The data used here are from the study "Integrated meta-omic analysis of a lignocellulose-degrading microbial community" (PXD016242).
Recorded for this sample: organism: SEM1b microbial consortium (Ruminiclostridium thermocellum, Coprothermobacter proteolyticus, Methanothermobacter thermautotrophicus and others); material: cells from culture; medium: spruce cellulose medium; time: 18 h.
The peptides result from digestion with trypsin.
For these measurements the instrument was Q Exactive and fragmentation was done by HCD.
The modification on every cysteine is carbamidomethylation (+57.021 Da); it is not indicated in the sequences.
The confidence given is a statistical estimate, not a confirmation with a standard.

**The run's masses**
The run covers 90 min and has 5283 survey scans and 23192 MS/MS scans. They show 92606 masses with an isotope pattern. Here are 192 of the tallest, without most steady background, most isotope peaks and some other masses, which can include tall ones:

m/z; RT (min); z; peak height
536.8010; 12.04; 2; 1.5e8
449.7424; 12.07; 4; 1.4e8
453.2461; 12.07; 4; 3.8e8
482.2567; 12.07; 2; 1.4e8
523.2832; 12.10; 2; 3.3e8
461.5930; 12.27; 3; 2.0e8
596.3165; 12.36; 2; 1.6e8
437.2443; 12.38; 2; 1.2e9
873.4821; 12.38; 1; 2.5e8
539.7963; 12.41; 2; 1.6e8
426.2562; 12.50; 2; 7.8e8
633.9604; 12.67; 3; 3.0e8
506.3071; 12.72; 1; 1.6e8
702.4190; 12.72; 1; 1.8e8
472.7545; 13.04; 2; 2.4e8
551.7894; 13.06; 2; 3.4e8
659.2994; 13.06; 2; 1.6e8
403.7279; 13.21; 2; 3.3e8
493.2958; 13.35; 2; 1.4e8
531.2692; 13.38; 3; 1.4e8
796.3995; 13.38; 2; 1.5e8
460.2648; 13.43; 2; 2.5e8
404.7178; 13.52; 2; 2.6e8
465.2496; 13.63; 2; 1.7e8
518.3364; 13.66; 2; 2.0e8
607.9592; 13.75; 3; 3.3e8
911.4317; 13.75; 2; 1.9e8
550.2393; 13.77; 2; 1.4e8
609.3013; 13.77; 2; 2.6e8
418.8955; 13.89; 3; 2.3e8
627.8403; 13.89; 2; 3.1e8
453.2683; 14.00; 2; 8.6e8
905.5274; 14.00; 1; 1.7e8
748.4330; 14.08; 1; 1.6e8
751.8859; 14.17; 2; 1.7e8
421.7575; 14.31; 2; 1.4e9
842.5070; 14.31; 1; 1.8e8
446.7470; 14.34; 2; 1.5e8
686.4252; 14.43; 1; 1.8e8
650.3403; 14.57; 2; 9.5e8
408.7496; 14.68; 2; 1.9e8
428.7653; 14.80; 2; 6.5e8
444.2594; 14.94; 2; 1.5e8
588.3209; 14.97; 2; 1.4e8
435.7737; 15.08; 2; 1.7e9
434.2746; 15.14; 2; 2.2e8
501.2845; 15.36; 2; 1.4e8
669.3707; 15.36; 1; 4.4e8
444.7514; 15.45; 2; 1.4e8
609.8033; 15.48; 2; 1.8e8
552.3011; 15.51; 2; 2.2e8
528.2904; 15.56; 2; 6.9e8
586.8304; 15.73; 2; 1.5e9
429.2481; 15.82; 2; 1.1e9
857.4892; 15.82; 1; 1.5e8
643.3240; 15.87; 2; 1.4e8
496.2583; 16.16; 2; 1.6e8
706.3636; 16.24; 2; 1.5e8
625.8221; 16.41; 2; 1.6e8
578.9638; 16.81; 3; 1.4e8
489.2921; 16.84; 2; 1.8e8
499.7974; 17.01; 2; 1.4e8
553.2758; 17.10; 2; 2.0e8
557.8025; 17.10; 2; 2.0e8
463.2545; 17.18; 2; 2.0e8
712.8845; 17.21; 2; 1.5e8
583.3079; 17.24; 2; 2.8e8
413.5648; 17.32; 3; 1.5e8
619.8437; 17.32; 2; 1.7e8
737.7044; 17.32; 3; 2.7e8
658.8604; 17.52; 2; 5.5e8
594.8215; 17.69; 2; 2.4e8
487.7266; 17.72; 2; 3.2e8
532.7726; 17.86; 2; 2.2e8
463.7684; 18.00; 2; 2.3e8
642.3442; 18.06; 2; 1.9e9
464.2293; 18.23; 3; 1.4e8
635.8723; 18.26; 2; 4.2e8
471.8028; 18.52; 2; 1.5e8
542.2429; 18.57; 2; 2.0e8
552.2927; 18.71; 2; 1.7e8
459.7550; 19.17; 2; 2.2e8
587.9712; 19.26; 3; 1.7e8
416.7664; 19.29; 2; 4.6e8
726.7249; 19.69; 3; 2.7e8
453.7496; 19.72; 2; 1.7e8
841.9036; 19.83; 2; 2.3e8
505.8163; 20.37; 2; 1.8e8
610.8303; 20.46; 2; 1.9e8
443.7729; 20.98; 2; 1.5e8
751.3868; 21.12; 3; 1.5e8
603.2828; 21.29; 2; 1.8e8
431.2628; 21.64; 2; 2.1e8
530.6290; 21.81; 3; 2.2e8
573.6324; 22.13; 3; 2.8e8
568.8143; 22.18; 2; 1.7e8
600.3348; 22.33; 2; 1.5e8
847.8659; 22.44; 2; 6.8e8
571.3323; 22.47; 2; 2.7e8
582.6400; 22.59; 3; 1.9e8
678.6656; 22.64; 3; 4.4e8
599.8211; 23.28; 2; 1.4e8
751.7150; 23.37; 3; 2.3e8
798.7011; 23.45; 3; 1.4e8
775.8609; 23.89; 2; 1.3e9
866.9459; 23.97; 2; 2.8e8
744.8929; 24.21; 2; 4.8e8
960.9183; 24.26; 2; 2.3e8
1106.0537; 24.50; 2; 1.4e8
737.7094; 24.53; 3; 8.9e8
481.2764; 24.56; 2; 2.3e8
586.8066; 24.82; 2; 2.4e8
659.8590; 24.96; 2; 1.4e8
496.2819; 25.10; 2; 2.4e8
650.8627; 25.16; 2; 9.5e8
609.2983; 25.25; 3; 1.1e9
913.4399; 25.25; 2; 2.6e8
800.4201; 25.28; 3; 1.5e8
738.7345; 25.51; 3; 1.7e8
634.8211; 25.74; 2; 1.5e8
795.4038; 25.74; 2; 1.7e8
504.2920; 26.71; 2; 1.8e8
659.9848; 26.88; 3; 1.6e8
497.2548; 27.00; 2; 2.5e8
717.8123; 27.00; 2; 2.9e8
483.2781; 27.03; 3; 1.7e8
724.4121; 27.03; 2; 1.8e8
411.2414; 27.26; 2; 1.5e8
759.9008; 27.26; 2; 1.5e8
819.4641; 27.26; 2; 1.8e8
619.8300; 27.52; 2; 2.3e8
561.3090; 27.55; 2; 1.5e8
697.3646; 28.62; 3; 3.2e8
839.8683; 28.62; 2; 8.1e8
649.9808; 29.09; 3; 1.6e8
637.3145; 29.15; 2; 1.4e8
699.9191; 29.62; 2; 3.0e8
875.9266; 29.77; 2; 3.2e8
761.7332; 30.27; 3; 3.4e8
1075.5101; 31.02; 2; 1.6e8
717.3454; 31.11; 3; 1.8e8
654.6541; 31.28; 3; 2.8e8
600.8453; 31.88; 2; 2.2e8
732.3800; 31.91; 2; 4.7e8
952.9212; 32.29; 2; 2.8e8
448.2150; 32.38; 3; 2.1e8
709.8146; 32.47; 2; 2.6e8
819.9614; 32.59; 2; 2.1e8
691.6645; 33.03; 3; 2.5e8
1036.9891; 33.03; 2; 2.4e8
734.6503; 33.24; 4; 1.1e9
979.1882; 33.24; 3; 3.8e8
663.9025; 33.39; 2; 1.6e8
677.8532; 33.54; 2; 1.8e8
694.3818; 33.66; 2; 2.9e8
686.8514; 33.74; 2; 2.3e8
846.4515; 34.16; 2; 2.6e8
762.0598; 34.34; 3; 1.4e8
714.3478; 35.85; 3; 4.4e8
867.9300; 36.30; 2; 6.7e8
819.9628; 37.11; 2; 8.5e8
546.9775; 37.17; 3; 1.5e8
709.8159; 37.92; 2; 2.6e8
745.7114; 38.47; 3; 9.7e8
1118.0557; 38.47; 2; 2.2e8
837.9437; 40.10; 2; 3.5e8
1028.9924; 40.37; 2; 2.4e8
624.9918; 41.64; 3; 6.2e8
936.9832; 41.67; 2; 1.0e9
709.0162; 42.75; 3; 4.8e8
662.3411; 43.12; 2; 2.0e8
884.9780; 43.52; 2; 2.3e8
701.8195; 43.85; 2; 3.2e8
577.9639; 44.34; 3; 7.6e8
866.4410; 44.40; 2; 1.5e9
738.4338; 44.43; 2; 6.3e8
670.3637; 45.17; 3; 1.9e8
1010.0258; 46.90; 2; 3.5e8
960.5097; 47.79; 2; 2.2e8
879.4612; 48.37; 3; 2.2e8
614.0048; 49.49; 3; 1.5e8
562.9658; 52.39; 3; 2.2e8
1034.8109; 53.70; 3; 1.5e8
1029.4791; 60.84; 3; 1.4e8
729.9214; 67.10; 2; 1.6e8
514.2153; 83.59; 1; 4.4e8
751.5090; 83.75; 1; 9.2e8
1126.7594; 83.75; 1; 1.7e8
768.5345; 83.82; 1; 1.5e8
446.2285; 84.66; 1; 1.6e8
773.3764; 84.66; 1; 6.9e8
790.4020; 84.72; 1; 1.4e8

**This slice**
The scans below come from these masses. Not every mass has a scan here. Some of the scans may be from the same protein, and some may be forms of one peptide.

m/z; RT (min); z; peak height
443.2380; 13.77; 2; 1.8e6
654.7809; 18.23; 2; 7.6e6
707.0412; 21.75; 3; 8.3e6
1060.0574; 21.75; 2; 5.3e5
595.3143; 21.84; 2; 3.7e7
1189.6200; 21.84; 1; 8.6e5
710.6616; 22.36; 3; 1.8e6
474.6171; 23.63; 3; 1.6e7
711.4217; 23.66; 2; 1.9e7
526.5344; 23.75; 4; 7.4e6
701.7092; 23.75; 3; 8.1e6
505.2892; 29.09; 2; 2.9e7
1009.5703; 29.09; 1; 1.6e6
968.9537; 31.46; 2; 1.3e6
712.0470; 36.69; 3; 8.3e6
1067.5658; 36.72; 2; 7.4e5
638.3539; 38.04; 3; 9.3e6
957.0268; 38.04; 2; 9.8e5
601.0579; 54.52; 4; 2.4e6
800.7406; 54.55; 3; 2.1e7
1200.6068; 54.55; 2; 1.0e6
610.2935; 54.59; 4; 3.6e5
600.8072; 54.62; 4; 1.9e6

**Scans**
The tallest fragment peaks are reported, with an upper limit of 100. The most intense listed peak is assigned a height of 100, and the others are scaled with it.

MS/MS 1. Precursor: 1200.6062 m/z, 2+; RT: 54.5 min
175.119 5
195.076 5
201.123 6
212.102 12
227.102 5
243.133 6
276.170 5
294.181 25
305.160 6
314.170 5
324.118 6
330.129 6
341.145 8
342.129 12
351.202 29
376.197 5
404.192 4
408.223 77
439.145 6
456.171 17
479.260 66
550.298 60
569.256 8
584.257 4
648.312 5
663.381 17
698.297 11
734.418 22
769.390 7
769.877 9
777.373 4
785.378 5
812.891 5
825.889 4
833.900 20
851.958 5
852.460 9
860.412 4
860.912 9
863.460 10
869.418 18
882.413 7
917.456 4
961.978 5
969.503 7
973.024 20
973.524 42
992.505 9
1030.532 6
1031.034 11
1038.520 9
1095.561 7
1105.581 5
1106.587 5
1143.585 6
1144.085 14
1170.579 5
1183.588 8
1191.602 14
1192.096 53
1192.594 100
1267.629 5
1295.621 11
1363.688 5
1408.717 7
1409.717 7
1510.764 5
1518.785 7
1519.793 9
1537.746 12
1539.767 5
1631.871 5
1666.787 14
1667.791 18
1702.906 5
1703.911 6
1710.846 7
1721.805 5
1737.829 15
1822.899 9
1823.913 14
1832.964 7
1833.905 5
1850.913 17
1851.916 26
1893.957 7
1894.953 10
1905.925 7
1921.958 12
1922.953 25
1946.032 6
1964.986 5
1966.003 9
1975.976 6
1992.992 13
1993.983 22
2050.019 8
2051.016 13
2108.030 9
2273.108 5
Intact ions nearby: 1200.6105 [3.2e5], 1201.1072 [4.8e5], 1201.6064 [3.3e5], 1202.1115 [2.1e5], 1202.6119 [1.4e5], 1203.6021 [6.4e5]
Ion assignments:
ion	m/z
y2 +FK	294.181
y3 +G	351.202
y4 +G	408.223
y5 +A	479.260
y6 +A	550.298
y7 +L	663.381
y8 +A	734.418
y9 +E	863.460
y10 +E	992.505
y11 +L	1105.581
y14 +RQE	1518.785
y15 +I	1631.871
y16 +A	1702.906
y16 2+	851.958
y18 2+ +LE	973.024
y19 2+ +D	1030.532
y21 2+ +PE	1143.585
b2 +NP	212.102
b3 +E	341.145
b4 +D	456.171
b5 +L	569.256
b6 +E	698.297
b8 +AI	882.413
b9 +R	1038.520
b11 +QE	1295.621
b11 2+	648.312
b13 +LE	1537.746
b14 +E	1666.787
b14 2+	833.900
b15 +A	1737.829
b15 2+	869.418
b16 +L	1850.913
b17 +A	1921.958
b18 +A	1992.992
b19 +G	2050.019
y2-H2O	276.170
b2-NH3	195.076
b3-NH3	324.118
b4-NH3	439.145
b15-H2O 2+	860.412
b15-NH3 2+	860.912
a11	1267.629
a17	1893.957
a18	1964.986
p-H2O 2+	1191.602
p-NH3 2+	1192.096
internal-PE	227.102
internal-LE	243.133
internal-LEA	314.170
internal-EEA	330.129
internal-PED	342.129
internal-PEDLE	584.257
y16 2+ 13C	852.460
y18 2+ 13C	973.524
y19 2+ 13C	1031.034
y11 13C	1106.587
y21 2+ 13C	1144.085
p-NH3 2+ 13C	1192.594
y14 13C	1519.793
b14 13C	1667.791
y16 13C	1703.911
b16 13C	1851.916
a17 13C	1894.953
b17 13C	1922.953
a18 13C	1966.003
b18 13C	1993.983
b19 13C	2051.016
Ranked matches:
1. NPEDLEAIRQELEEALAAGGFK (prob. 99%)

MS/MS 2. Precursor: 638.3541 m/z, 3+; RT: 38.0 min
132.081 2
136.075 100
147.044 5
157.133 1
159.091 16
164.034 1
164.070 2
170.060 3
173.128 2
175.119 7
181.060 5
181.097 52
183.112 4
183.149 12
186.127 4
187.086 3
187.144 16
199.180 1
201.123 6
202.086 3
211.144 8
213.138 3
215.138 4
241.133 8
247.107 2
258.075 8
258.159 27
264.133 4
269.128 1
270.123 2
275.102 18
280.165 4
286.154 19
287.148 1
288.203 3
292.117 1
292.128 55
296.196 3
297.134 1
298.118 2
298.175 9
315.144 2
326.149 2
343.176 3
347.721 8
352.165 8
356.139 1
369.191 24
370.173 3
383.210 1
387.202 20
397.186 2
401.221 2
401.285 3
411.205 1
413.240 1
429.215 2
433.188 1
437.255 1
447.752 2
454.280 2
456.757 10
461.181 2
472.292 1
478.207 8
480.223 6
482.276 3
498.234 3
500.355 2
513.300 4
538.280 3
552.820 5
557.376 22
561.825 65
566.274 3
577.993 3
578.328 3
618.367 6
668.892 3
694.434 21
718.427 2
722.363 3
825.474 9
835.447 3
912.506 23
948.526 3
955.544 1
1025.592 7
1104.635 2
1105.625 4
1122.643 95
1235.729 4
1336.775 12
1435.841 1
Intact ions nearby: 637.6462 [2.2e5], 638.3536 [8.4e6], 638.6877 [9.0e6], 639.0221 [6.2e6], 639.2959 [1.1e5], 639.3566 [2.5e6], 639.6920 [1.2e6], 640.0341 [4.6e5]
Ion assignments:
ion	m/z
y1 +R	175.119
y2 +I	288.203
y3 +I	401.285
y4 +V	500.355
y5 +G	557.376
y6 +H	694.434
y6 2+	347.721
y7 +M	825.474
y7 2+	413.240
y8 +S	912.506
y8 2+	456.757
y9 +L	1025.592
y9 2+	513.300
y10 +P	1122.643
y10 2+	561.825
y11 +I	1235.729
y11 2+	618.367
y12 +T	1336.775
y12 2+	668.892
y13 +V	1435.841
y13 2+	718.427
b2 +YQ	292.128
b3 +W	478.207
y8-H2O 2+	447.752
y10-H2O	1104.635
y10-NH3	1105.625
y10-H2O 2+	552.820
b2-NH3	275.102
b3-NH3	461.181
a2	264.133
internal-VT-CO	173.128
internal-VT-H2O	183.112
internal-IP-CO	183.149
internal-TI-CO	187.144
internal-VT	201.123
internal-IP	211.144
internal-TI	215.138
internal-WV-CO	258.159
internal-PLS-H2O	280.165
internal-WV	286.154
internal-QW-CO	287.148
internal-PLS	298.175
internal-QW	315.144
internal-SMH	356.139
internal-WVT-H2O	369.191
internal-WVT	387.202
internal-PLSM	429.215
internal-PLSMH	566.274
imm(Y)	136.075
imm(W)	159.091
Ranked matches:
1. YQWVTIPLSMHGVIIR (prob. 99%)

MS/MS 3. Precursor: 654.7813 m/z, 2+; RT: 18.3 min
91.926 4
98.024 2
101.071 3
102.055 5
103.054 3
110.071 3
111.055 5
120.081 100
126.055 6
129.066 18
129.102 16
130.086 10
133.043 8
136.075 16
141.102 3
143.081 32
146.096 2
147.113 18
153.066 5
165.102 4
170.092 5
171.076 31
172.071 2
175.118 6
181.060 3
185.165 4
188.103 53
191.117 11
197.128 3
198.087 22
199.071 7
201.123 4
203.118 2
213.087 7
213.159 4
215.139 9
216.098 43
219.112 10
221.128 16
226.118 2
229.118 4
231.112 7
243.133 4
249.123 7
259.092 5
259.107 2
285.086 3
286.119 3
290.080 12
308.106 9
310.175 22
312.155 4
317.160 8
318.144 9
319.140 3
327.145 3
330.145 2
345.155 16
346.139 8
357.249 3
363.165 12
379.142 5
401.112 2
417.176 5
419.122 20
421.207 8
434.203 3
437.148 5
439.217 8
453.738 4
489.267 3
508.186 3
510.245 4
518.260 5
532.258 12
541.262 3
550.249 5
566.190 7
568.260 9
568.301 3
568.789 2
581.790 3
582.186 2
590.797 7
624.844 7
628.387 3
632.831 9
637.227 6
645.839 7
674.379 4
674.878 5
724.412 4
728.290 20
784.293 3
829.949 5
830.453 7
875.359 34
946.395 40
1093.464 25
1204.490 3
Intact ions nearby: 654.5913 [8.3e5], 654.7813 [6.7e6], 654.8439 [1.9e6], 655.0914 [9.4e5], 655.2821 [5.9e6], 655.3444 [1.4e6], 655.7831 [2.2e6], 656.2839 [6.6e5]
Ion assignments:
ion	m/z
y1 +K	147.113
y2 +Y	310.175
y3 +E	439.217
y4 +E	568.260
y5 +C	728.290
y6 +F	875.359
y7 +A	946.395
y8 +F	1093.464
b2 +NT	216.098
b3 +F	363.165
b4 +A	434.203
y1-H2O	129.102
y1-NH3	130.086
y3-H2O	421.207
y4-H2O	550.249
b2-H2O	198.087
b2-NH3	199.071
b3-H2O	345.155
b3-NH3	346.139
b4-NH3	417.176
a2	188.103
internal-FA-CO	191.117
internal-FA	219.112
internal-TF-CO	221.128
internal-TF-H2O	231.112
internal-TF	249.123
internal-EE	259.092
internal-CE	290.080
internal-FC	308.106
internal-AFC	379.142
internal-CEE-H2O	401.112
internal-CEE	419.122
internal-FCE	437.148
internal-AFCE	508.186
internal-FCEE	566.190
internal-CEEY	582.186
imm(E)	102.055
imm(F)	120.081
imm(C(cam))	133.043
imm(Y)	136.075
Ranked matches:
1. NTFAFCEEYK (prob. 99%)

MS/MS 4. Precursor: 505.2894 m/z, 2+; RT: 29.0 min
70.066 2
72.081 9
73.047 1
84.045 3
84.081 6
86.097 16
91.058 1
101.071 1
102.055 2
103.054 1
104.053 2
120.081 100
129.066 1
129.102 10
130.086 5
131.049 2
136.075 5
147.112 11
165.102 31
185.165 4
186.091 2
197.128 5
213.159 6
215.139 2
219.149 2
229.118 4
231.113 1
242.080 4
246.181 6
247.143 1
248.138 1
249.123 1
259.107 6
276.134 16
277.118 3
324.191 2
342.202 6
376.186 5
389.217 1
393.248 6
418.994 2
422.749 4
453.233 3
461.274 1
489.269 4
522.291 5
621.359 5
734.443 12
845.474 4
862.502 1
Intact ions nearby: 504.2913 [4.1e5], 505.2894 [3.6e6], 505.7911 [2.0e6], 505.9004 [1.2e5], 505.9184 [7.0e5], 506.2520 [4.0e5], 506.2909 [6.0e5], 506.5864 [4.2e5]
Ion assignments:
ion	m/z
y1 +K	147.112
y2 +V	246.181
y3 +F	393.248
y4 +E	522.291
y5 +V	621.359
y6 +L	734.443
y7 +Q	862.502
b2 +FQ	276.134
b3 +L	389.217
y1-H2O	129.102
y1-NH3	130.086
y7-NH3	845.474
y7-H2O 2+	422.749
b2-NH3	259.107
a2	248.138
internal-LV-CO	185.165
internal-LV	213.159
internal-FV-CO	219.149
internal-VE	229.118
internal-FV	247.143
internal-EF-CO	249.123
internal-EF	277.118
internal-LVE-H2O	324.191
internal-LVE	342.202
internal-VEF	376.186
internal-LVEF	489.269
imm(V)	72.081
imm(E-H2O)	84.045
imm(K-NH3)	84.081
imm(L/I)	86.097
imm(Q)	101.071
imm(E)	102.055
imm(F)	120.081
Ranked matches:
1. FQLVEFVK (prob. 99%)

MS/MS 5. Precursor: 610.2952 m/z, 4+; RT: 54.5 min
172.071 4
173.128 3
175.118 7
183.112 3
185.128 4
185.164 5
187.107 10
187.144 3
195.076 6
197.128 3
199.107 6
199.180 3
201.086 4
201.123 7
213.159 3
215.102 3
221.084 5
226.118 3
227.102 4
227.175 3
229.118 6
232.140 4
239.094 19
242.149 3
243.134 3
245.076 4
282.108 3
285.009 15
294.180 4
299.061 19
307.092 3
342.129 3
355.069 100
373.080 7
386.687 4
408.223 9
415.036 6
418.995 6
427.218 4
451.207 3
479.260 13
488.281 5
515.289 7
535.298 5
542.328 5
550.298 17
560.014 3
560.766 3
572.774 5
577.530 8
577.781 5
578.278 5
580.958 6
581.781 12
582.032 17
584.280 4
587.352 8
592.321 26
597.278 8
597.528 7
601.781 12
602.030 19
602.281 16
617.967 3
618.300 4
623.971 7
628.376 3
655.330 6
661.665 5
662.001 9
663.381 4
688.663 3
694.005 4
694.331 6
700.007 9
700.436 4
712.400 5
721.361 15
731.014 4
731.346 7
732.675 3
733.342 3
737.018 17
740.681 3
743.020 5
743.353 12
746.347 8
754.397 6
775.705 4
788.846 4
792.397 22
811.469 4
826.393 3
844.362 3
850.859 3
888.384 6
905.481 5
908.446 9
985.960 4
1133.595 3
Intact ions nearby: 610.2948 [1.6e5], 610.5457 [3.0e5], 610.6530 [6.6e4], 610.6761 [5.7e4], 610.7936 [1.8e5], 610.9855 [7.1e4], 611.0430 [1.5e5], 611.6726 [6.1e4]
Ion assignments: -
Ranked matches: unknown

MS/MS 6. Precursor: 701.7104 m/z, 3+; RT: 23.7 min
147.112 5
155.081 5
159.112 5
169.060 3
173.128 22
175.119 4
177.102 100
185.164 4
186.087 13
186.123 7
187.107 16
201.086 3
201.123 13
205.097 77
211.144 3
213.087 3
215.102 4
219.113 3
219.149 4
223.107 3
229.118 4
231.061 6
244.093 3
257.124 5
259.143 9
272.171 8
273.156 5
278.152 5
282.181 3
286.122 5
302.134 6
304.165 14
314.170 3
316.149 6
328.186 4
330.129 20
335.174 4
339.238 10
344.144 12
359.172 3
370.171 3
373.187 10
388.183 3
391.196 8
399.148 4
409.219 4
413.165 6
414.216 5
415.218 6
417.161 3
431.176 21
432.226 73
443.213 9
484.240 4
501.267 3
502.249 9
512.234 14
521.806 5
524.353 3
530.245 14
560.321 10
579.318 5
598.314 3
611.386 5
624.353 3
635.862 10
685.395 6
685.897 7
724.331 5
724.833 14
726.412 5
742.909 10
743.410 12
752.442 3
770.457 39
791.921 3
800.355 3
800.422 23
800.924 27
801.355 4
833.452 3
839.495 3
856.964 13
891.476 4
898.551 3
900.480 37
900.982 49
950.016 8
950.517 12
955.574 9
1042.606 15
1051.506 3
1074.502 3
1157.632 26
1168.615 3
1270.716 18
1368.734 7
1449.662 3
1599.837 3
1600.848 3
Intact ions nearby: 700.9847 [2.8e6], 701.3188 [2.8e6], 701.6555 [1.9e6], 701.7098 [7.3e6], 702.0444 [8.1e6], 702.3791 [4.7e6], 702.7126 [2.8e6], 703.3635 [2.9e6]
Ion assignments:
ion	m/z
y1 +K	147.112
y2 +M	278.152
y3 +G	335.174
y4 +P	432.226
y5 +K	560.321
y7 +PL	770.457
y8 +K	898.551
y9 +G	955.574
y10 +S	1042.606
y10 2+	521.806
y11 +D	1157.632
y11 2+	579.318
y12 +I	1270.716
y12 2+	635.862
y13 2+ +V	685.395
y14 2+ +D	742.909
y15 +D	1599.837
y15 2+	800.422
y16 2+ +I	856.964
y17 2+ +S	900.480
y18 2+ +V	950.016
b2 +GF	205.097
b3 +V	304.165
b4 +S	391.196
y4-H2O	414.216
y17-H2O 2+	891.476
b4-H2O	373.187
a2	177.102
internal-PG	155.081
internal-VS-CO	159.112
internal-SI-CO	173.128
internal-GK	186.123
internal-VS	187.107
internal-SI	201.123
internal-PL	211.144
internal-DV	215.102
internal-ID	229.118
internal-DD	231.061
internal-SGK	273.156
internal-PGM	286.122
internal-SID	316.149
internal-DVI	328.186
internal-DDV	330.129
internal-KPL	339.238
internal-IDD	344.144
internal-DSGK	388.183
internal-VSID	415.218
internal-SIDD	431.176
internal-IDDV	443.213
internal-PLKPGM	624.353
y13 2+ 13C	685.897
y14 2+ 13C	743.410
y15 2+ 13C	800.924
y17 2+ 13C	900.982
y18 2+ 13C	950.517
y15 13C	1600.848
Ranked matches:
1. GFVSIDDVIDSGKPLKPGMK (prob. 99%)

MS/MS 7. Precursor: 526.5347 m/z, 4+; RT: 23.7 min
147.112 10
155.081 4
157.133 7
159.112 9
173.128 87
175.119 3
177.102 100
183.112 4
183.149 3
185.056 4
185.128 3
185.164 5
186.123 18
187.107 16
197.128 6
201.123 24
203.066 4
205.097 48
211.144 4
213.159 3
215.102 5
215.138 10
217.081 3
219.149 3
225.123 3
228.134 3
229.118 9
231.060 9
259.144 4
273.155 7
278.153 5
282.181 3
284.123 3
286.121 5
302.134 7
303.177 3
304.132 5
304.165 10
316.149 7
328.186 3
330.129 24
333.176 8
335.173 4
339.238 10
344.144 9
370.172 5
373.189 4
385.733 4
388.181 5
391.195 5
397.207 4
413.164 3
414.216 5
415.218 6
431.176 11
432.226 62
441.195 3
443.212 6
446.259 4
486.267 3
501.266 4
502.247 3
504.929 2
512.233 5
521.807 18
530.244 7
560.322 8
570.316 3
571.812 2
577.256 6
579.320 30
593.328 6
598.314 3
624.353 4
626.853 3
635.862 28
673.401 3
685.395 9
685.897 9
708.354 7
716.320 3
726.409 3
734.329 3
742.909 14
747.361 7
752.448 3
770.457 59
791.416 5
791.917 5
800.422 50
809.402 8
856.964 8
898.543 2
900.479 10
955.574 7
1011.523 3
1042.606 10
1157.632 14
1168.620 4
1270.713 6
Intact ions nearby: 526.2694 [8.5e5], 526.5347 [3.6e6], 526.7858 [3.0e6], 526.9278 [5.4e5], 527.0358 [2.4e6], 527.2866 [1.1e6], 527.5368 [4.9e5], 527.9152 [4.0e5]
Same neutral mass as scan 6, in a different charge state and at about the same time. Shared peaks include that scan's y11 2+, y12, y12 2+, y13 2+, y14 2+, y15 2+, y16 2+ and y17 2+.
Ion assignments:
ion	m/z
y1 +K	147.112
y2 +M	278.153
y3 +G	335.173
y4 +P	432.226
y5 +K	560.322
y6 +L	673.401
y7 +P	770.457
y7 2+	385.733
y9 +GK	955.574
y10 +S	1042.606
y10 2+	521.807
y11 +D	1157.632
y11 2+	579.320
y12 +I	1270.713
y12 2+	635.862
y13 2+ +V	685.395
y14 2+ +D	742.909
y15 2+ +D	800.422
y16 2+ +I	856.964
y17 2+ +S	900.479
b2 +GF	205.097
b3 +V	304.165
b4 +S	391.195
b7 +IDD	734.329
y4-H2O	414.216
y11-H2O 2+	570.316
y12-H2O 2+	626.853
y15-H2O 2+	791.416
b4-H2O	373.189
b5-H2O	486.267
b7-H2O	716.320
a2	177.102
internal-PG	155.081
internal-VS-CO	159.112
internal-SI-CO	173.128
internal-SI-H2O	183.112
internal-PL-CO	183.149
internal-DS-H2O	185.056
internal-VI-CO	185.164
internal-GK	186.123
internal-VS	187.107
internal-SI	201.123
internal-DS	203.066
internal-PL	211.144
internal-VI	213.159
internal-DV	215.102
internal-ID	229.118
internal-DD	231.060
internal-SGK	273.155
internal-PGM	286.121
internal-SID	316.149
internal-DVI	328.186
internal-DDV	330.129
internal-KPL	339.238
internal-IDD	344.144
internal-DSGK	388.181
internal-VSID	415.218
internal-SIDD	431.176
internal-IDDV	443.212
internal-PLKPGM	624.353
y13 2+ 13C	685.897
y15-H2O 2+ 13C	791.917
Ranked matches:
1. GFVSIDDVIDSGKPLKPGMK (prob. 99%)

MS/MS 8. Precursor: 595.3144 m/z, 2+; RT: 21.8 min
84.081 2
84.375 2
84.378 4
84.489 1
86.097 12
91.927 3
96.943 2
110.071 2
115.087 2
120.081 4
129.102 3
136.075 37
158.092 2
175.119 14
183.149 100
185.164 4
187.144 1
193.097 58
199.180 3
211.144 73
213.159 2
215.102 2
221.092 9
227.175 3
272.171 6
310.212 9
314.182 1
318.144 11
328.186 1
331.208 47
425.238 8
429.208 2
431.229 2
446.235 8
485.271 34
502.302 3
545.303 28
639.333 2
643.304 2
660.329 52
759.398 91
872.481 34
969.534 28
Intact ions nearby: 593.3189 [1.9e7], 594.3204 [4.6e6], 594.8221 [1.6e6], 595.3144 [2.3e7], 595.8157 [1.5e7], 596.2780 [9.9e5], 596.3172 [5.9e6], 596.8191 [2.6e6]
Ion assignments:
ion	m/z
y1 +R	175.119
y3 +GV	331.208
y4 +D	446.235
y5 +V	545.303
y6 +D	660.329
y7 +V	759.398
y8 +L	872.481
y9 +P	969.534
y9 2+	485.271
b2 +GY	221.092
b3 +P	318.144
b4 +L	431.229
y1-NH3	158.092
y3-NH3	314.182
y4-NH3	429.208
y6-NH3	643.304
a2	193.097
internal-PL-CO	183.149
internal-LV-CO	185.164
internal-PL	211.144
internal-LV	213.159
internal-VD	215.102
internal-PLV	310.212
internal-LVD	328.186
internal-PLVD	425.238
internal-PLVDVD	639.333
imm(L/I)	86.097
imm(Y)	136.075
Ranked matches:
1. GYPLVDVDGVR (prob. 99%)

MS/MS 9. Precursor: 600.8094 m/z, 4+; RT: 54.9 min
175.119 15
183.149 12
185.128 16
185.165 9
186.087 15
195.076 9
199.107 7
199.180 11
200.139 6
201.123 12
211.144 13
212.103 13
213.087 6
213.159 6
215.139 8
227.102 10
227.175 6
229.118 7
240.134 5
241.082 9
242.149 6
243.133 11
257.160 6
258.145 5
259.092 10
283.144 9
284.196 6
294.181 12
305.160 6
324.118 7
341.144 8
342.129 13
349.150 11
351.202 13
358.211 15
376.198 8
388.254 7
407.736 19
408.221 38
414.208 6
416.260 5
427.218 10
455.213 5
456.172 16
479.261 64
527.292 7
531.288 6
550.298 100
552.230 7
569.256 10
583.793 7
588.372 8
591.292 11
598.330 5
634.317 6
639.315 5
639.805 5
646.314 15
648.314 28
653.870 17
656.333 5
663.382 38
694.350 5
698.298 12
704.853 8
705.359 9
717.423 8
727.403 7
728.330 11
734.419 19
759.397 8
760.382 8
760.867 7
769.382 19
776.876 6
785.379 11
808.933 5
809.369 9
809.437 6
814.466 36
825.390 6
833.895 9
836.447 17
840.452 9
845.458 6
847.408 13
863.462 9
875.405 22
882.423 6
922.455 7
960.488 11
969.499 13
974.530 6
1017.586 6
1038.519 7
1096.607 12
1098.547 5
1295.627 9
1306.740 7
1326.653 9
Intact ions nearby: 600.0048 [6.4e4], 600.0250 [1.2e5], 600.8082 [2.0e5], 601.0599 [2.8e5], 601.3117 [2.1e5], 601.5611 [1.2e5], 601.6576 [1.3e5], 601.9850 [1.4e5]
The same neutral mass as scan 1, in a different charge state and at about the same time. The peaks in common include scan 1's y2, y3, y4, y5, y6, y7, y8 and y9.
Ion assignments:
ion	m/z
y2 +FK	294.181
y3 +G	351.202
y4 +G	408.221
y5 +A	479.261
y5 2+	240.134
y6 +A	550.298
y7 +L	663.382
y8 +A	734.419
y9 +E	863.462
b2 +NP	212.103
b3 +E	341.144
b4 +D	456.172
b5 +L	569.256
b6 +E	698.298
b8 +AI	882.423
b9 +R	1038.519
b10 2+ +Q	583.793
b11 +E	1295.627
b11 2+	648.314
b12 2+ +L	704.853
b13 2+ +E	769.382
b14 2+ +E	833.895
b2-NH3	195.076
b3-NH3	324.118
b5-NH3	552.230
b11-H2O 2+	639.315
b11-NH3 2+	639.805
b13-NH3 2+	760.867
b14-NH3 2+	825.390
internal-AI	185.128
internal-AGG	186.087
internal-PE-CO	199.107
internal-DL-CO	201.123
internal-LE-CO	215.139
internal-PE	227.102
internal-DL	229.118
internal-EE-H2O	241.082
internal-LE	243.133
internal-EE	259.092
internal-PED	342.129
internal-RQE	414.208
internal-PEDL	455.213
internal-IRQE	527.292
b12 2+ 13C	705.359
Ranked matches:
1. NPEDLEAIRQELEEALAAGGFK (prob. 99%)

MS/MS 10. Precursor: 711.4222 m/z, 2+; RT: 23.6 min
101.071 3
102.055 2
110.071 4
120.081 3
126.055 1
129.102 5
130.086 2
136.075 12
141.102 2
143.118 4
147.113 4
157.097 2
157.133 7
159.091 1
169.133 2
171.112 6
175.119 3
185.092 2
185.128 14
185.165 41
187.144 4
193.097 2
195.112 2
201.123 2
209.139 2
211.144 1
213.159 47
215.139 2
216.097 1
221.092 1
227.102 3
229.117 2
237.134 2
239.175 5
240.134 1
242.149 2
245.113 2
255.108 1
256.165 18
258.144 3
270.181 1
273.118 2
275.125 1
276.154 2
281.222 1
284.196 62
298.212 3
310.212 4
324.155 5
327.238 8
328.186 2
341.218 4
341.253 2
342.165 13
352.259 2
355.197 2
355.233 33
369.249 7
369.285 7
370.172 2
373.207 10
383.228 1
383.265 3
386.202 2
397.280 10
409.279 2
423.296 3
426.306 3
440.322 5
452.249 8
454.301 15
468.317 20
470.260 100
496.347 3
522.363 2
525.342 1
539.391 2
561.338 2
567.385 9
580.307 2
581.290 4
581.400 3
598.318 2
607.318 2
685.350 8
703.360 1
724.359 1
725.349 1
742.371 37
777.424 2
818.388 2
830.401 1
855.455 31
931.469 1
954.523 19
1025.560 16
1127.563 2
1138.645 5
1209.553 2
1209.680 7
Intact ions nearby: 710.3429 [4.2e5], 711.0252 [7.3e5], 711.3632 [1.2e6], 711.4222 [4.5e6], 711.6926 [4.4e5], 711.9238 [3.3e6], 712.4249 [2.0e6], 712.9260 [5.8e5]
Ion assignments:
ion	m/z
y1 +K	147.113
y2 +E	276.154
y3 +P	373.207
y4 +P	470.260
y5 +Q	598.318
y6 +S	685.350
y7 +G	742.371
y8 +I	855.455
y9 +V	954.523
y10 +A	1025.560
y11 +L	1138.645
y12 +A	1209.680
b2 +IV	213.159
b3 +A	284.196
b4 +L	397.280
b5 +A	468.317
b6 +V	567.385
y1-H2O	129.102
y1-NH3	130.086
y2-H2O	258.144
y3-H2O	355.197
y4-H2O	452.249
y5-H2O	580.307
y5-NH3	581.290
y7-H2O	724.359
y7-NH3	725.349
a2	185.165
a4	369.285
a5	440.322
a6	539.391
internal-VA-CO	143.118
internal-AL-CO	157.133
internal-VA	171.112
internal-AL	185.128
internal-PP	195.112
internal-SQ	216.097
internal-PE	227.102
internal-GSQ-H2O	255.108
internal-ALA	256.165
internal-VIG	270.181
internal-GSQ	273.118
internal-PPE	324.155
internal-AVIG	341.218
internal-VALA	355.233
internal-GSQP	370.172
internal-IGSQ	386.202
imm(Q)	101.071
imm(E)	102.055
Ranked matches:
1. IVALAVIGSQPPEK (prob. 99%)

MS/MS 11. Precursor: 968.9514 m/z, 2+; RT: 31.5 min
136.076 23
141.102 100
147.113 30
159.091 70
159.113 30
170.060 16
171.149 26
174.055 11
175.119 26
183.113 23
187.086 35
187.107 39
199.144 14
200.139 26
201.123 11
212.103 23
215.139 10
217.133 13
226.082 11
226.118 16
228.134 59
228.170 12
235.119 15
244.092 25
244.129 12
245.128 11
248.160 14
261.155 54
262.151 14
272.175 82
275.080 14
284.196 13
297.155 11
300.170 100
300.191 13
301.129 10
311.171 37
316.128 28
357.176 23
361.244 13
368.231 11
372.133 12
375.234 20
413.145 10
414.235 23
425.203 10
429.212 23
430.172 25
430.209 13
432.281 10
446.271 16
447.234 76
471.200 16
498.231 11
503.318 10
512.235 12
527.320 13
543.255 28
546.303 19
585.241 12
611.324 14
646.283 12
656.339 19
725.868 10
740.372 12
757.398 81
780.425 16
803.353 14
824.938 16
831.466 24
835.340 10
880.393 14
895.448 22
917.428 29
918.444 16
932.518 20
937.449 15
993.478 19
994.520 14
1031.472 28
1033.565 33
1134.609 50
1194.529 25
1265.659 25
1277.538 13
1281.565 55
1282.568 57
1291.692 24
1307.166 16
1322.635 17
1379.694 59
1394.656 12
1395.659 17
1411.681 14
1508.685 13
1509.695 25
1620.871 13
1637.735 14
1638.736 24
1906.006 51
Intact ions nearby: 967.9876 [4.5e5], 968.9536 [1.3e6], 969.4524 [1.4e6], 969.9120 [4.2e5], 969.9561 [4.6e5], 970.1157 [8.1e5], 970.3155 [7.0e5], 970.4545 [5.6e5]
Ion assignments:
ion	m/z
y1 +K	147.113
y2 +N	261.155
y3 +W	447.234
y4 +V	546.303
y6 +PN	757.398
y7 +C	917.428
y8 +N	1031.472
y9 +Y	1194.529
y10 +S	1281.565
y11 +L	1394.656
y12 +N	1508.685
y13 +E	1637.735
b2 +LW	300.170
b3 +E	429.212
b4 +N	543.255
b5 +L	656.339
y2-NH3	244.129
y3-NH3	430.209
y6-NH3	740.372
a2	272.175
internal-PNV	311.171
internal-ENL	357.176
internal-NCP	372.133
internal-WEN	430.172
internal-CPNV	471.200
imm(Y)	136.076
imm(W)	159.091
y10 13C	1282.568
y11 13C	1395.659
y13 13C	1638.736
Ranked matches:
1. LWENLSYNCPNVWNK (prob. 99%)

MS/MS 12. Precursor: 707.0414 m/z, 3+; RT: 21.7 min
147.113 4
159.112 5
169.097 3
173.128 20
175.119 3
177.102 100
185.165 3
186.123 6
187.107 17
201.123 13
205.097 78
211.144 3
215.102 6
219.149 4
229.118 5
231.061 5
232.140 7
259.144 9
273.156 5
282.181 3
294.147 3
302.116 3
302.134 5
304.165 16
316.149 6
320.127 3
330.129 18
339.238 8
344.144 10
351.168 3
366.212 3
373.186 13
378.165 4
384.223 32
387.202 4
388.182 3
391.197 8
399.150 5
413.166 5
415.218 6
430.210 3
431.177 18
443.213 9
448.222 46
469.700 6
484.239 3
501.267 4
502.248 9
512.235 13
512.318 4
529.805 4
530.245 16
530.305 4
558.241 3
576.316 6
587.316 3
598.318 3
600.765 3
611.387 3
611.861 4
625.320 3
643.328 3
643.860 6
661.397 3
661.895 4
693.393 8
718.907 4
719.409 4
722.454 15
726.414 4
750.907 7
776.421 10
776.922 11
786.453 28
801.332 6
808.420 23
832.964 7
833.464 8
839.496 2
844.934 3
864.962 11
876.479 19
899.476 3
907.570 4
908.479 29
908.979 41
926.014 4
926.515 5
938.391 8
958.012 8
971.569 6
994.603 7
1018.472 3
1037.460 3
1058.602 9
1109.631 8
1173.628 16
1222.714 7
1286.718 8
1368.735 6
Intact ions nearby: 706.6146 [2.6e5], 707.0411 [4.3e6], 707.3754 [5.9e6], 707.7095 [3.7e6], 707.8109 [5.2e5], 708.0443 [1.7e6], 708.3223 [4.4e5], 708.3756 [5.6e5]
Against scan 7, this peptide measures about 15.99 Da heavier. Recurring here: scan 7's b2, b3, b4 and y1. Moved by the same mass: scan 7's y2 to 294.147, y3 to 351.168, y4 to 448.222, y5 to 576.316, y7 to 786.453.
Ion assignments:
ion	m/z
y1 +K	147.113
y2 +M(+15.99)	294.147
y3 +G	351.168
y4 +P	448.222
y5 +K	576.316
y7 +PL	786.453
y9 +GK	971.569
y10 +S	1058.602
y10 2+	529.805
y11 +D	1173.628
y11 2+	587.316
y12 +I	1286.718
y12 2+	643.860
y13 2+ +V	693.393
y14 2+ +D	750.907
y15 2+ +D	808.420
y16 2+ +I	864.962
y17 2+ +S	908.479
y18 2+ +V	958.012
b2 +GF	205.097
b3 +V	304.165
b4 +S	391.197
y4-CH4SO	384.223
y4-H2O	430.210
y5-CH4SO	512.318
y7-CH4SO	722.454
y9-CH4SO	907.570
y10-CH4SO	994.603
y11-CH4SO	1109.631
y12-CH4SO	1222.714
y12-CH4SO 2+	611.861
y13-CH4SO 2+	661.397
y14-CH4SO 2+	718.907
y15-CH4SO 2+	776.421
y16-CH4SO 2+	832.964
y17-CH4SO 2+	876.479
y17-H2O 2+	899.476
y18-CH4SO 2+	926.014
b4-H2O	373.186
a2	177.102
internal-VS-CO	159.112
internal-VS-H2O	169.097
internal-SI-CO	173.128
internal-GK	186.123
internal-VS	187.107
internal-SI	201.123
internal-PL	211.144
internal-ID	229.118
internal-DD	231.061
internal-SGK	273.156
internal-PGM(+15.99)	302.116
internal-SID	316.149
internal-DDV	330.129
internal-KPL	339.238
internal-IDD	344.144
internal-DSGK	388.182
internal-VSID	415.218
internal-SIDD	431.177
internal-IDDV	443.213
y10 2+ 13C	530.305
y13-CH4SO 2+ 13C	661.895
y14-CH4SO 2+ 13C	719.409
y15-CH4SO 2+ 13C	776.922
y16-CH4SO 2+ 13C	833.464
y17 2+ 13C	908.979
y18-CH4SO 2+ 13C	926.515
Ranked matches:
1. GFVSIDDVIDSGKPLKPGM(+15.99)K (prob. 99%)
Likely interfering peptide: DVYVHCFFDGR, charge 2, m/z 707.81; its peaks: y1 175.119, b2 215.102, y2 232.140, b3 378.165, y6 801.332, y7 938.391, y8 1037.460

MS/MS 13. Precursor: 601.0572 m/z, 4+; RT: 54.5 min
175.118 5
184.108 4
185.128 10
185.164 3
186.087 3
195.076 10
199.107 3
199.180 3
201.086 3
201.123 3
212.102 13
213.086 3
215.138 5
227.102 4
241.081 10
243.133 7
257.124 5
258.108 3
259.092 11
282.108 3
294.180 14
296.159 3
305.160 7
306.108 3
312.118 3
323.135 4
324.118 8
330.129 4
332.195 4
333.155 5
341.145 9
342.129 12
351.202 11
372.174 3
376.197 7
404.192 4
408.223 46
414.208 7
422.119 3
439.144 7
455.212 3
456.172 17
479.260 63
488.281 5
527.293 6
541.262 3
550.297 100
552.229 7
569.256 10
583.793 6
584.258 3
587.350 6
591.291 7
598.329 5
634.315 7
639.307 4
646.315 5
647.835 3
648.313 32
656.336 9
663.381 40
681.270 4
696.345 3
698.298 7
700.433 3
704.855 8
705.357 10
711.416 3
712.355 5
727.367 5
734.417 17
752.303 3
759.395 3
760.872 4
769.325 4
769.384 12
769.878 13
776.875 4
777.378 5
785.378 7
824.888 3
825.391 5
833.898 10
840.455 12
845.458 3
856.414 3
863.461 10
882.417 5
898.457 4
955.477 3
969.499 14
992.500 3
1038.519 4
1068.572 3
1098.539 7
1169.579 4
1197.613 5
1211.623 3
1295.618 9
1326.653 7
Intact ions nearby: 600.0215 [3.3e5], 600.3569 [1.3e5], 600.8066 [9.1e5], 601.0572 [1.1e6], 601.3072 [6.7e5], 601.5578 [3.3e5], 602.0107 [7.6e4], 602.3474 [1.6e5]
Ion assignments:
ion	m/z
y2 +FK	294.180
y3 +G	351.202
y4 +G	408.223
y5 +A	479.260
y6 +A	550.297
y7 +L	663.381
y7 2+	332.195
y8 +A	734.417
y9 +E	863.461
y10 +E	992.500
b2 +NP	212.102
b3 +E	341.145
b4 +D	456.172
b5 +L	569.256
b6 +E	698.298
b8 +AI	882.417
b9 +R	1038.519
b10 2+ +Q	583.793
b11 +E	1295.618
b11 2+	648.313
b12 2+ +L	704.855
b13 2+ +E	769.384
b14 2+ +E	833.898
y9-H2O	845.458
b2-NH3	195.076
b3-H2O	323.135
b3-NH3	324.118
b4-NH3	439.144
b5-NH3	552.229
b6-NH3	681.270
b7-NH3	752.303
b11-H2O 2+	639.307
b12-NH3 2+	696.345
b14-H2O 2+	824.888
b14-NH3 2+	825.391
a2	184.108
a5	541.262
internal-AI	185.128
internal-AGG	186.087
internal-PE-CO	199.107
internal-EA	201.086
internal-LE-CO	215.138
internal-PE	227.102
internal-EE-H2O	241.081
internal-LE	243.133
internal-AAGG	257.124
internal-QE	258.108
internal-EE	259.092
internal-EEA-H2O	312.118
internal-EEA	330.129
internal-AGGF	333.155
internal-PED	342.129
internal-ELE	372.174
internal-RQE	414.208
internal-PEDL	455.212
internal-IRQE	527.293
internal-PEDLE	584.258
b12 2+ 13C	705.357
Ranked matches:
1. NPEDLEAIRQELEEALAAGGFK picked at isotope +1 (prob. 99%)

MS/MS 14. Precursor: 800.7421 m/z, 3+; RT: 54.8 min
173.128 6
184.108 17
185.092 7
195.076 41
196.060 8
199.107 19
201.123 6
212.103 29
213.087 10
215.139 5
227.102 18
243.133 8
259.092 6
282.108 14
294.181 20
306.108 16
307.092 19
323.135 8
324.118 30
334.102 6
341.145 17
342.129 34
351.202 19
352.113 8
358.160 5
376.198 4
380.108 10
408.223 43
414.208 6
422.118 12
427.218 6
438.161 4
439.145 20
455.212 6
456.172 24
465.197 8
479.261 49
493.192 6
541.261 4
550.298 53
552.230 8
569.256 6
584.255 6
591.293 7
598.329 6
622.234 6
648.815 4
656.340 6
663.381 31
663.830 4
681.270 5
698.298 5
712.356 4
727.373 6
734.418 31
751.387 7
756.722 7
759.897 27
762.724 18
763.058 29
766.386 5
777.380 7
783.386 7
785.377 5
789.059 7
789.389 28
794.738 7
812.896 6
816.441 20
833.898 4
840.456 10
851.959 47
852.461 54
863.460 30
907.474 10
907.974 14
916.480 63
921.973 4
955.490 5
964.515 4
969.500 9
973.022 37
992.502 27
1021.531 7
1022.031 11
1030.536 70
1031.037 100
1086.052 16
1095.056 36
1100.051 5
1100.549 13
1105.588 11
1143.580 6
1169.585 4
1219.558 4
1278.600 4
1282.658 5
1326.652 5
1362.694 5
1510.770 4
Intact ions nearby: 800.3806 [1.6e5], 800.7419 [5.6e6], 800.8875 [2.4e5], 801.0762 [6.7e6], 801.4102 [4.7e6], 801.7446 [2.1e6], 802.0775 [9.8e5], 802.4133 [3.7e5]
Same neutral mass as scan 9, at another charge and at about the same time. Shared peaks include that scan's y2, y3, y4, y5, y6, y7, y8 and y9.
Ion assignments:
ion	m/z
y2 +FK	294.181
y3 +G	351.202
y4 +G	408.223
y5 +A	479.261
y6 +A	550.298
y7 +L	663.381
y8 +A	734.418
y9 +E	863.460
y10 +E	992.502
y11 +L	1105.588
y13 +QE	1362.694
y14 2+ +R	759.897
y15 2+ +I	816.441
y16 2+ +A	851.959
y17 2+ +E	916.480
y18 2+ +L	973.022
y19 2+ +D	1030.536
y20 2+ +E	1095.056
y21 2+ +P	1143.580
y21 3+	762.724
b2 +NP	212.103
b3 +E	341.145
b4 +D	456.172
b5 +L	569.256
b6 +E	698.298
b14 2+	833.898
y14-NH3 2+	751.387
y17-H2O 2+	907.474
y17-NH3 2+	907.974
y18-NH3 2+	964.515
y19-H2O 2+	1021.531
y20-H2O 2+	1086.052
b2-NH3	195.076
b3-H2O	323.135
b3-NH3	324.118
b4-H2O	438.161
b4-NH3	439.145
b5-NH3	552.230
b6-NH3	681.270
b11-NH3	1278.600
a2	184.108
a5	541.261
p-H2O 3+	794.738
internal-PE-CO	199.107
internal-LE-CO	215.139
internal-PE	227.102
internal-LE	243.133
internal-EE	259.092
internal-PED	342.129
internal-EDL	358.160
internal-RQE	414.208
internal-PEDL	455.212
internal-PEDLE	584.255
y21 3+ 13C	763.058
y16 2+ 13C	852.461
y19-H2O 2+ 13C	1022.031
y19 2+ 13C	1031.037
Ranked matches:
1. NPEDLEAIRQELEEALAAGGFK (prob. 99%)

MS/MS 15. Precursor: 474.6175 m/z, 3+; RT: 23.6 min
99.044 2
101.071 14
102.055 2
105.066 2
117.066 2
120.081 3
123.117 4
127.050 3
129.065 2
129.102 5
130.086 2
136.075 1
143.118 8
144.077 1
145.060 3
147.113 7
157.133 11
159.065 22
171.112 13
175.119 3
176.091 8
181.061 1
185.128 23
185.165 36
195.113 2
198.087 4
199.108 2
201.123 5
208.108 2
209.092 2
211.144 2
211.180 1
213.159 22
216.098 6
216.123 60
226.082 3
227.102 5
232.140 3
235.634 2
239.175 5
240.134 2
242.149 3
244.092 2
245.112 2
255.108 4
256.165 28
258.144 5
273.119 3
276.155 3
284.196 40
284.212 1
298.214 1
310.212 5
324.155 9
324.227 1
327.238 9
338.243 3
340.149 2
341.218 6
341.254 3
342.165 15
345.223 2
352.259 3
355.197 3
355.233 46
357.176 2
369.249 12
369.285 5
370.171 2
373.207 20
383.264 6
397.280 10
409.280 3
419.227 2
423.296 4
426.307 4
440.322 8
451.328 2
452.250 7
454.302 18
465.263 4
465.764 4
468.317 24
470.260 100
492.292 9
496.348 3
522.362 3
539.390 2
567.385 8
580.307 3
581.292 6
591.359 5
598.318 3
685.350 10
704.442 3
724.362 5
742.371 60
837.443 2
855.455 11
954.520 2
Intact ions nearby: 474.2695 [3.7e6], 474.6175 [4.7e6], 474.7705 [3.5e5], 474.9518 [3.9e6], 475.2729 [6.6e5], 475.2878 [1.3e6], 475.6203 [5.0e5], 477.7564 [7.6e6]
The same neutral mass as scan 10, at another charge and at about the same time. Shared peaks include scan 10's y2, y3, y4, y5, y6, y7, y8 and y9.
Ion assignments:
ion	m/z
y1 +K	147.113
y2 +E	276.155
y3 +P	373.207
y4 +P	470.260
y4 2+	235.634
y5 +Q	598.318
y6 +S	685.350
y7 +G	742.371
y8 +I	855.455
y9 +V	954.520
b2 +IV	213.159
b3 +A	284.196
b4 +L	397.280
b5 +A	468.317
b6 +V	567.385
y1-H2O	129.102
y1-NH3	130.086
y2-H2O	258.144
y3-H2O	355.197
y4-H2O	452.250
y5-H2O	580.307
y5-NH3	581.292
y7-H2O	724.362
y8-H2O	837.443
y8-H2O 2+	419.227
a2	185.165
a4	369.285
a5	440.322
a6	539.390
internal-GS-CO	117.066
internal-GS-H2O	127.050
internal-VA-CO	143.118
internal-GS	145.060
internal-AL-CO	157.133
internal-VA	171.112
internal-AL	185.128
internal-PP	195.113
internal-SQ-H2O	198.087
internal-PE-CO	199.108
internal-PE-H2O	209.092
internal-SQ	216.098
internal-PE	227.102
internal-GSQ-H2O	255.108
internal-ALA	256.165
internal-GSQ	273.119
internal-PPE	324.155
internal-AVIG	341.218
internal-VALA	355.233
internal-GSQP	370.171
imm(Q)	101.071
imm(E)	102.055
Ranked matches:
1. IVALAVIGSQPPEK (prob. 99%)

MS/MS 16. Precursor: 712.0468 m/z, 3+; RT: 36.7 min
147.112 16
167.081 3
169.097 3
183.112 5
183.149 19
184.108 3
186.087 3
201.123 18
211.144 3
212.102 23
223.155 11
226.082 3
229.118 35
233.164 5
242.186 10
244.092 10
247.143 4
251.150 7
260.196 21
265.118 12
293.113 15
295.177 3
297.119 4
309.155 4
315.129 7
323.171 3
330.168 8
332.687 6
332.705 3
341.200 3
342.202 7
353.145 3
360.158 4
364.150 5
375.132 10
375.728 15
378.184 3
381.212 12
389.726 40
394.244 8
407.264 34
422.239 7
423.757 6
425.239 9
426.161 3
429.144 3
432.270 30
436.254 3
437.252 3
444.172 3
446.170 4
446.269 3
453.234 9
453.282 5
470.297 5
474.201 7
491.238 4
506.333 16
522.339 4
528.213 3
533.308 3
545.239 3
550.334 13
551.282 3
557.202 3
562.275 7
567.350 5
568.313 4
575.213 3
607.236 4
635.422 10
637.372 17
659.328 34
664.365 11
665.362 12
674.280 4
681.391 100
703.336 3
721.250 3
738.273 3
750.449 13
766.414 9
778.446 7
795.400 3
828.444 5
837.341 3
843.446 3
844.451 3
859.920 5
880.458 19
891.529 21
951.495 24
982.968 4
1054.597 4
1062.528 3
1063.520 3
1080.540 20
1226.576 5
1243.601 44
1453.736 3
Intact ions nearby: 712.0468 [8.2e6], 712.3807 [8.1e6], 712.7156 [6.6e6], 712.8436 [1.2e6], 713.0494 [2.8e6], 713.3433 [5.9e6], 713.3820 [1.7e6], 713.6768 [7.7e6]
Ion assignments:
ion	m/z
y1 +K	147.112
y2 +L	260.196
y3 +F	407.264
y4 +V	506.333
y5 +M	637.372
y6 +E	766.414
y7 +N	880.458
y8 +A	951.495
y9 +E	1080.540
y10 +Y	1243.601
y12 +PI	1453.736
b2 +ID	229.118
b3 +L	342.202
b4 +K	470.297
b5 +P	567.350
b6 +N	681.391
b6 2+	341.200
b7 +P	778.446
b7 2+	389.726
b8 +I	891.529
b8 2+	446.269
b9 +Y	1054.597
y2-H2O	242.186
y9-H2O	1062.528
y9-NH3	1063.520
y10-NH3	1226.576
b6-NH3	664.365
b6-NH3 2+	332.687
b7-NH3 2+	381.212
a2	201.123
a7	750.449
internal-PI-CO	183.149
internal-PN-CO	184.108
internal-AN	186.087
internal-PI	211.144
internal-PN	212.102
internal-NE-H2O	226.082
internal-NE	244.092
internal-VF	247.143
internal-YE-CO	265.118
internal-YE	293.113
internal-EAN-H2O	297.119
internal-PNP	309.155
internal-EAN	315.129
internal-EMV	360.158
internal-YEA	364.150
internal-NEM	375.132
internal-MVF	378.184
internal-PNPI	422.239
internal-KPNP	437.252
internal-EANE	444.172
internal-ANEM	446.170
internal-LKPN	453.282
internal-NEMV	474.201
Ranked matches:
1. IDLKPNPIYEANEMVFLK (prob. 99%)

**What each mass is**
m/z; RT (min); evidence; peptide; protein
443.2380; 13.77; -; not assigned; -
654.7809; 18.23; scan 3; NTFAFCEEYK; M18 family aminopeptidase (A3DDD2)
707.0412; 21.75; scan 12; GFVSIDDVIDSGKPLKPGM(+15.99)K; M18 family aminopeptidase (A3DDD2)
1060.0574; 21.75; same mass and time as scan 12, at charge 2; GFVSIDDVIDSGKPLKPGM(+15.99)K; M18 family aminopeptidase (A3DDD2)
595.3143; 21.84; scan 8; GYPLVDVDGVR; Phosphomannomutase/phosphoglucomutase (PMM /PGM) (B5Y6Y9)
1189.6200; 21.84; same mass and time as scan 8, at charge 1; GYPLVDVDGVR; Phosphomannomutase/phosphoglucomutase (PMM /PGM) (B5Y6Y9)
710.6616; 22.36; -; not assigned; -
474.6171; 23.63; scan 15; IVALAVIGSQPPEK; M18 family aminopeptidase (A3DDD2)
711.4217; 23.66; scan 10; IVALAVIGSQPPEK; M18 family aminopeptidase (A3DDD2)
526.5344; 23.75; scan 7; GFVSIDDVIDSGKPLKPGMK; M18 family aminopeptidase (A3DDD2)
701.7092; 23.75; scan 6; GFVSIDDVIDSGKPLKPGMK; M18 family aminopeptidase (A3DDD2)
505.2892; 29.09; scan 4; FQLVEFVK; Phosphomannomutase/phosphoglucomutase (PMM /PGM) (B5Y6Y9)
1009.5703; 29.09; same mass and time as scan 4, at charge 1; FQLVEFVK; Phosphomannomutase/phosphoglucomutase (PMM /PGM) (B5Y6Y9)
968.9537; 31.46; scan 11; LWENLSYNCPNVWNK; M18 family aminopeptidase (A3DDD2)
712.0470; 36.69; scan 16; IDLKPNPIYEANEMVFLK; M18 family aminopeptidase (A3DDD2)
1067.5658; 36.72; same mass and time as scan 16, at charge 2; IDLKPNPIYEANEMVFLK; M18 family aminopeptidase (A3DDD2)
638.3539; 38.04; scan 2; YQWVTIPLSMHGVIIR; M18 family aminopeptidase (A3DDD2)
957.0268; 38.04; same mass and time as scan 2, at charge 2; YQWVTIPLSMHGVIIR; M18 family aminopeptidase (A3DDD2)
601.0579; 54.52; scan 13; NPEDLEAIRQELEEALAAGGFK picked at isotope +1; Phosphomannomutase/phosphoglucomutase (PMM /PGM) (B5Y6Y9)
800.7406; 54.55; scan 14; NPEDLEAIRQELEEALAAGGFK; Phosphomannomutase/phosphoglucomutase (PMM /PGM) (B5Y6Y9)
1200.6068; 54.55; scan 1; NPEDLEAIRQELEEALAAGGFK; Phosphomannomutase/phosphoglucomutase (PMM /PGM) (B5Y6Y9)
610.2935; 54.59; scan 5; not assigned; -
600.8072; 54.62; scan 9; NPEDLEAIRQELEEALAAGGFK; Phosphomannomutase/phosphoglucomutase (PMM /PGM) (B5Y6Y9)

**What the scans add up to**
- Scans 1, 4, 8, 9, 13 and 14: 3 peptides of Phosphomannomutase/phosphoglucomutase (PMM /PGM) (COPRO5265_0166, B5Y6Y9, Coprothermobacter proteolyticus). These scans cover residues 382-389, 396-406 and 433-454 of its 458 residues.
- Scans 2, 3, 6, 7, 10, 11, 12, 15 and 16: 6 peptides of M18 family aminopeptidase (Cthe_0726, A3DDD2, Acetivibrio thermocellus). These scans cover residues 33-47, 55-64, 88-107, 116-129, 143-160 and 170-185 of its 500 residues.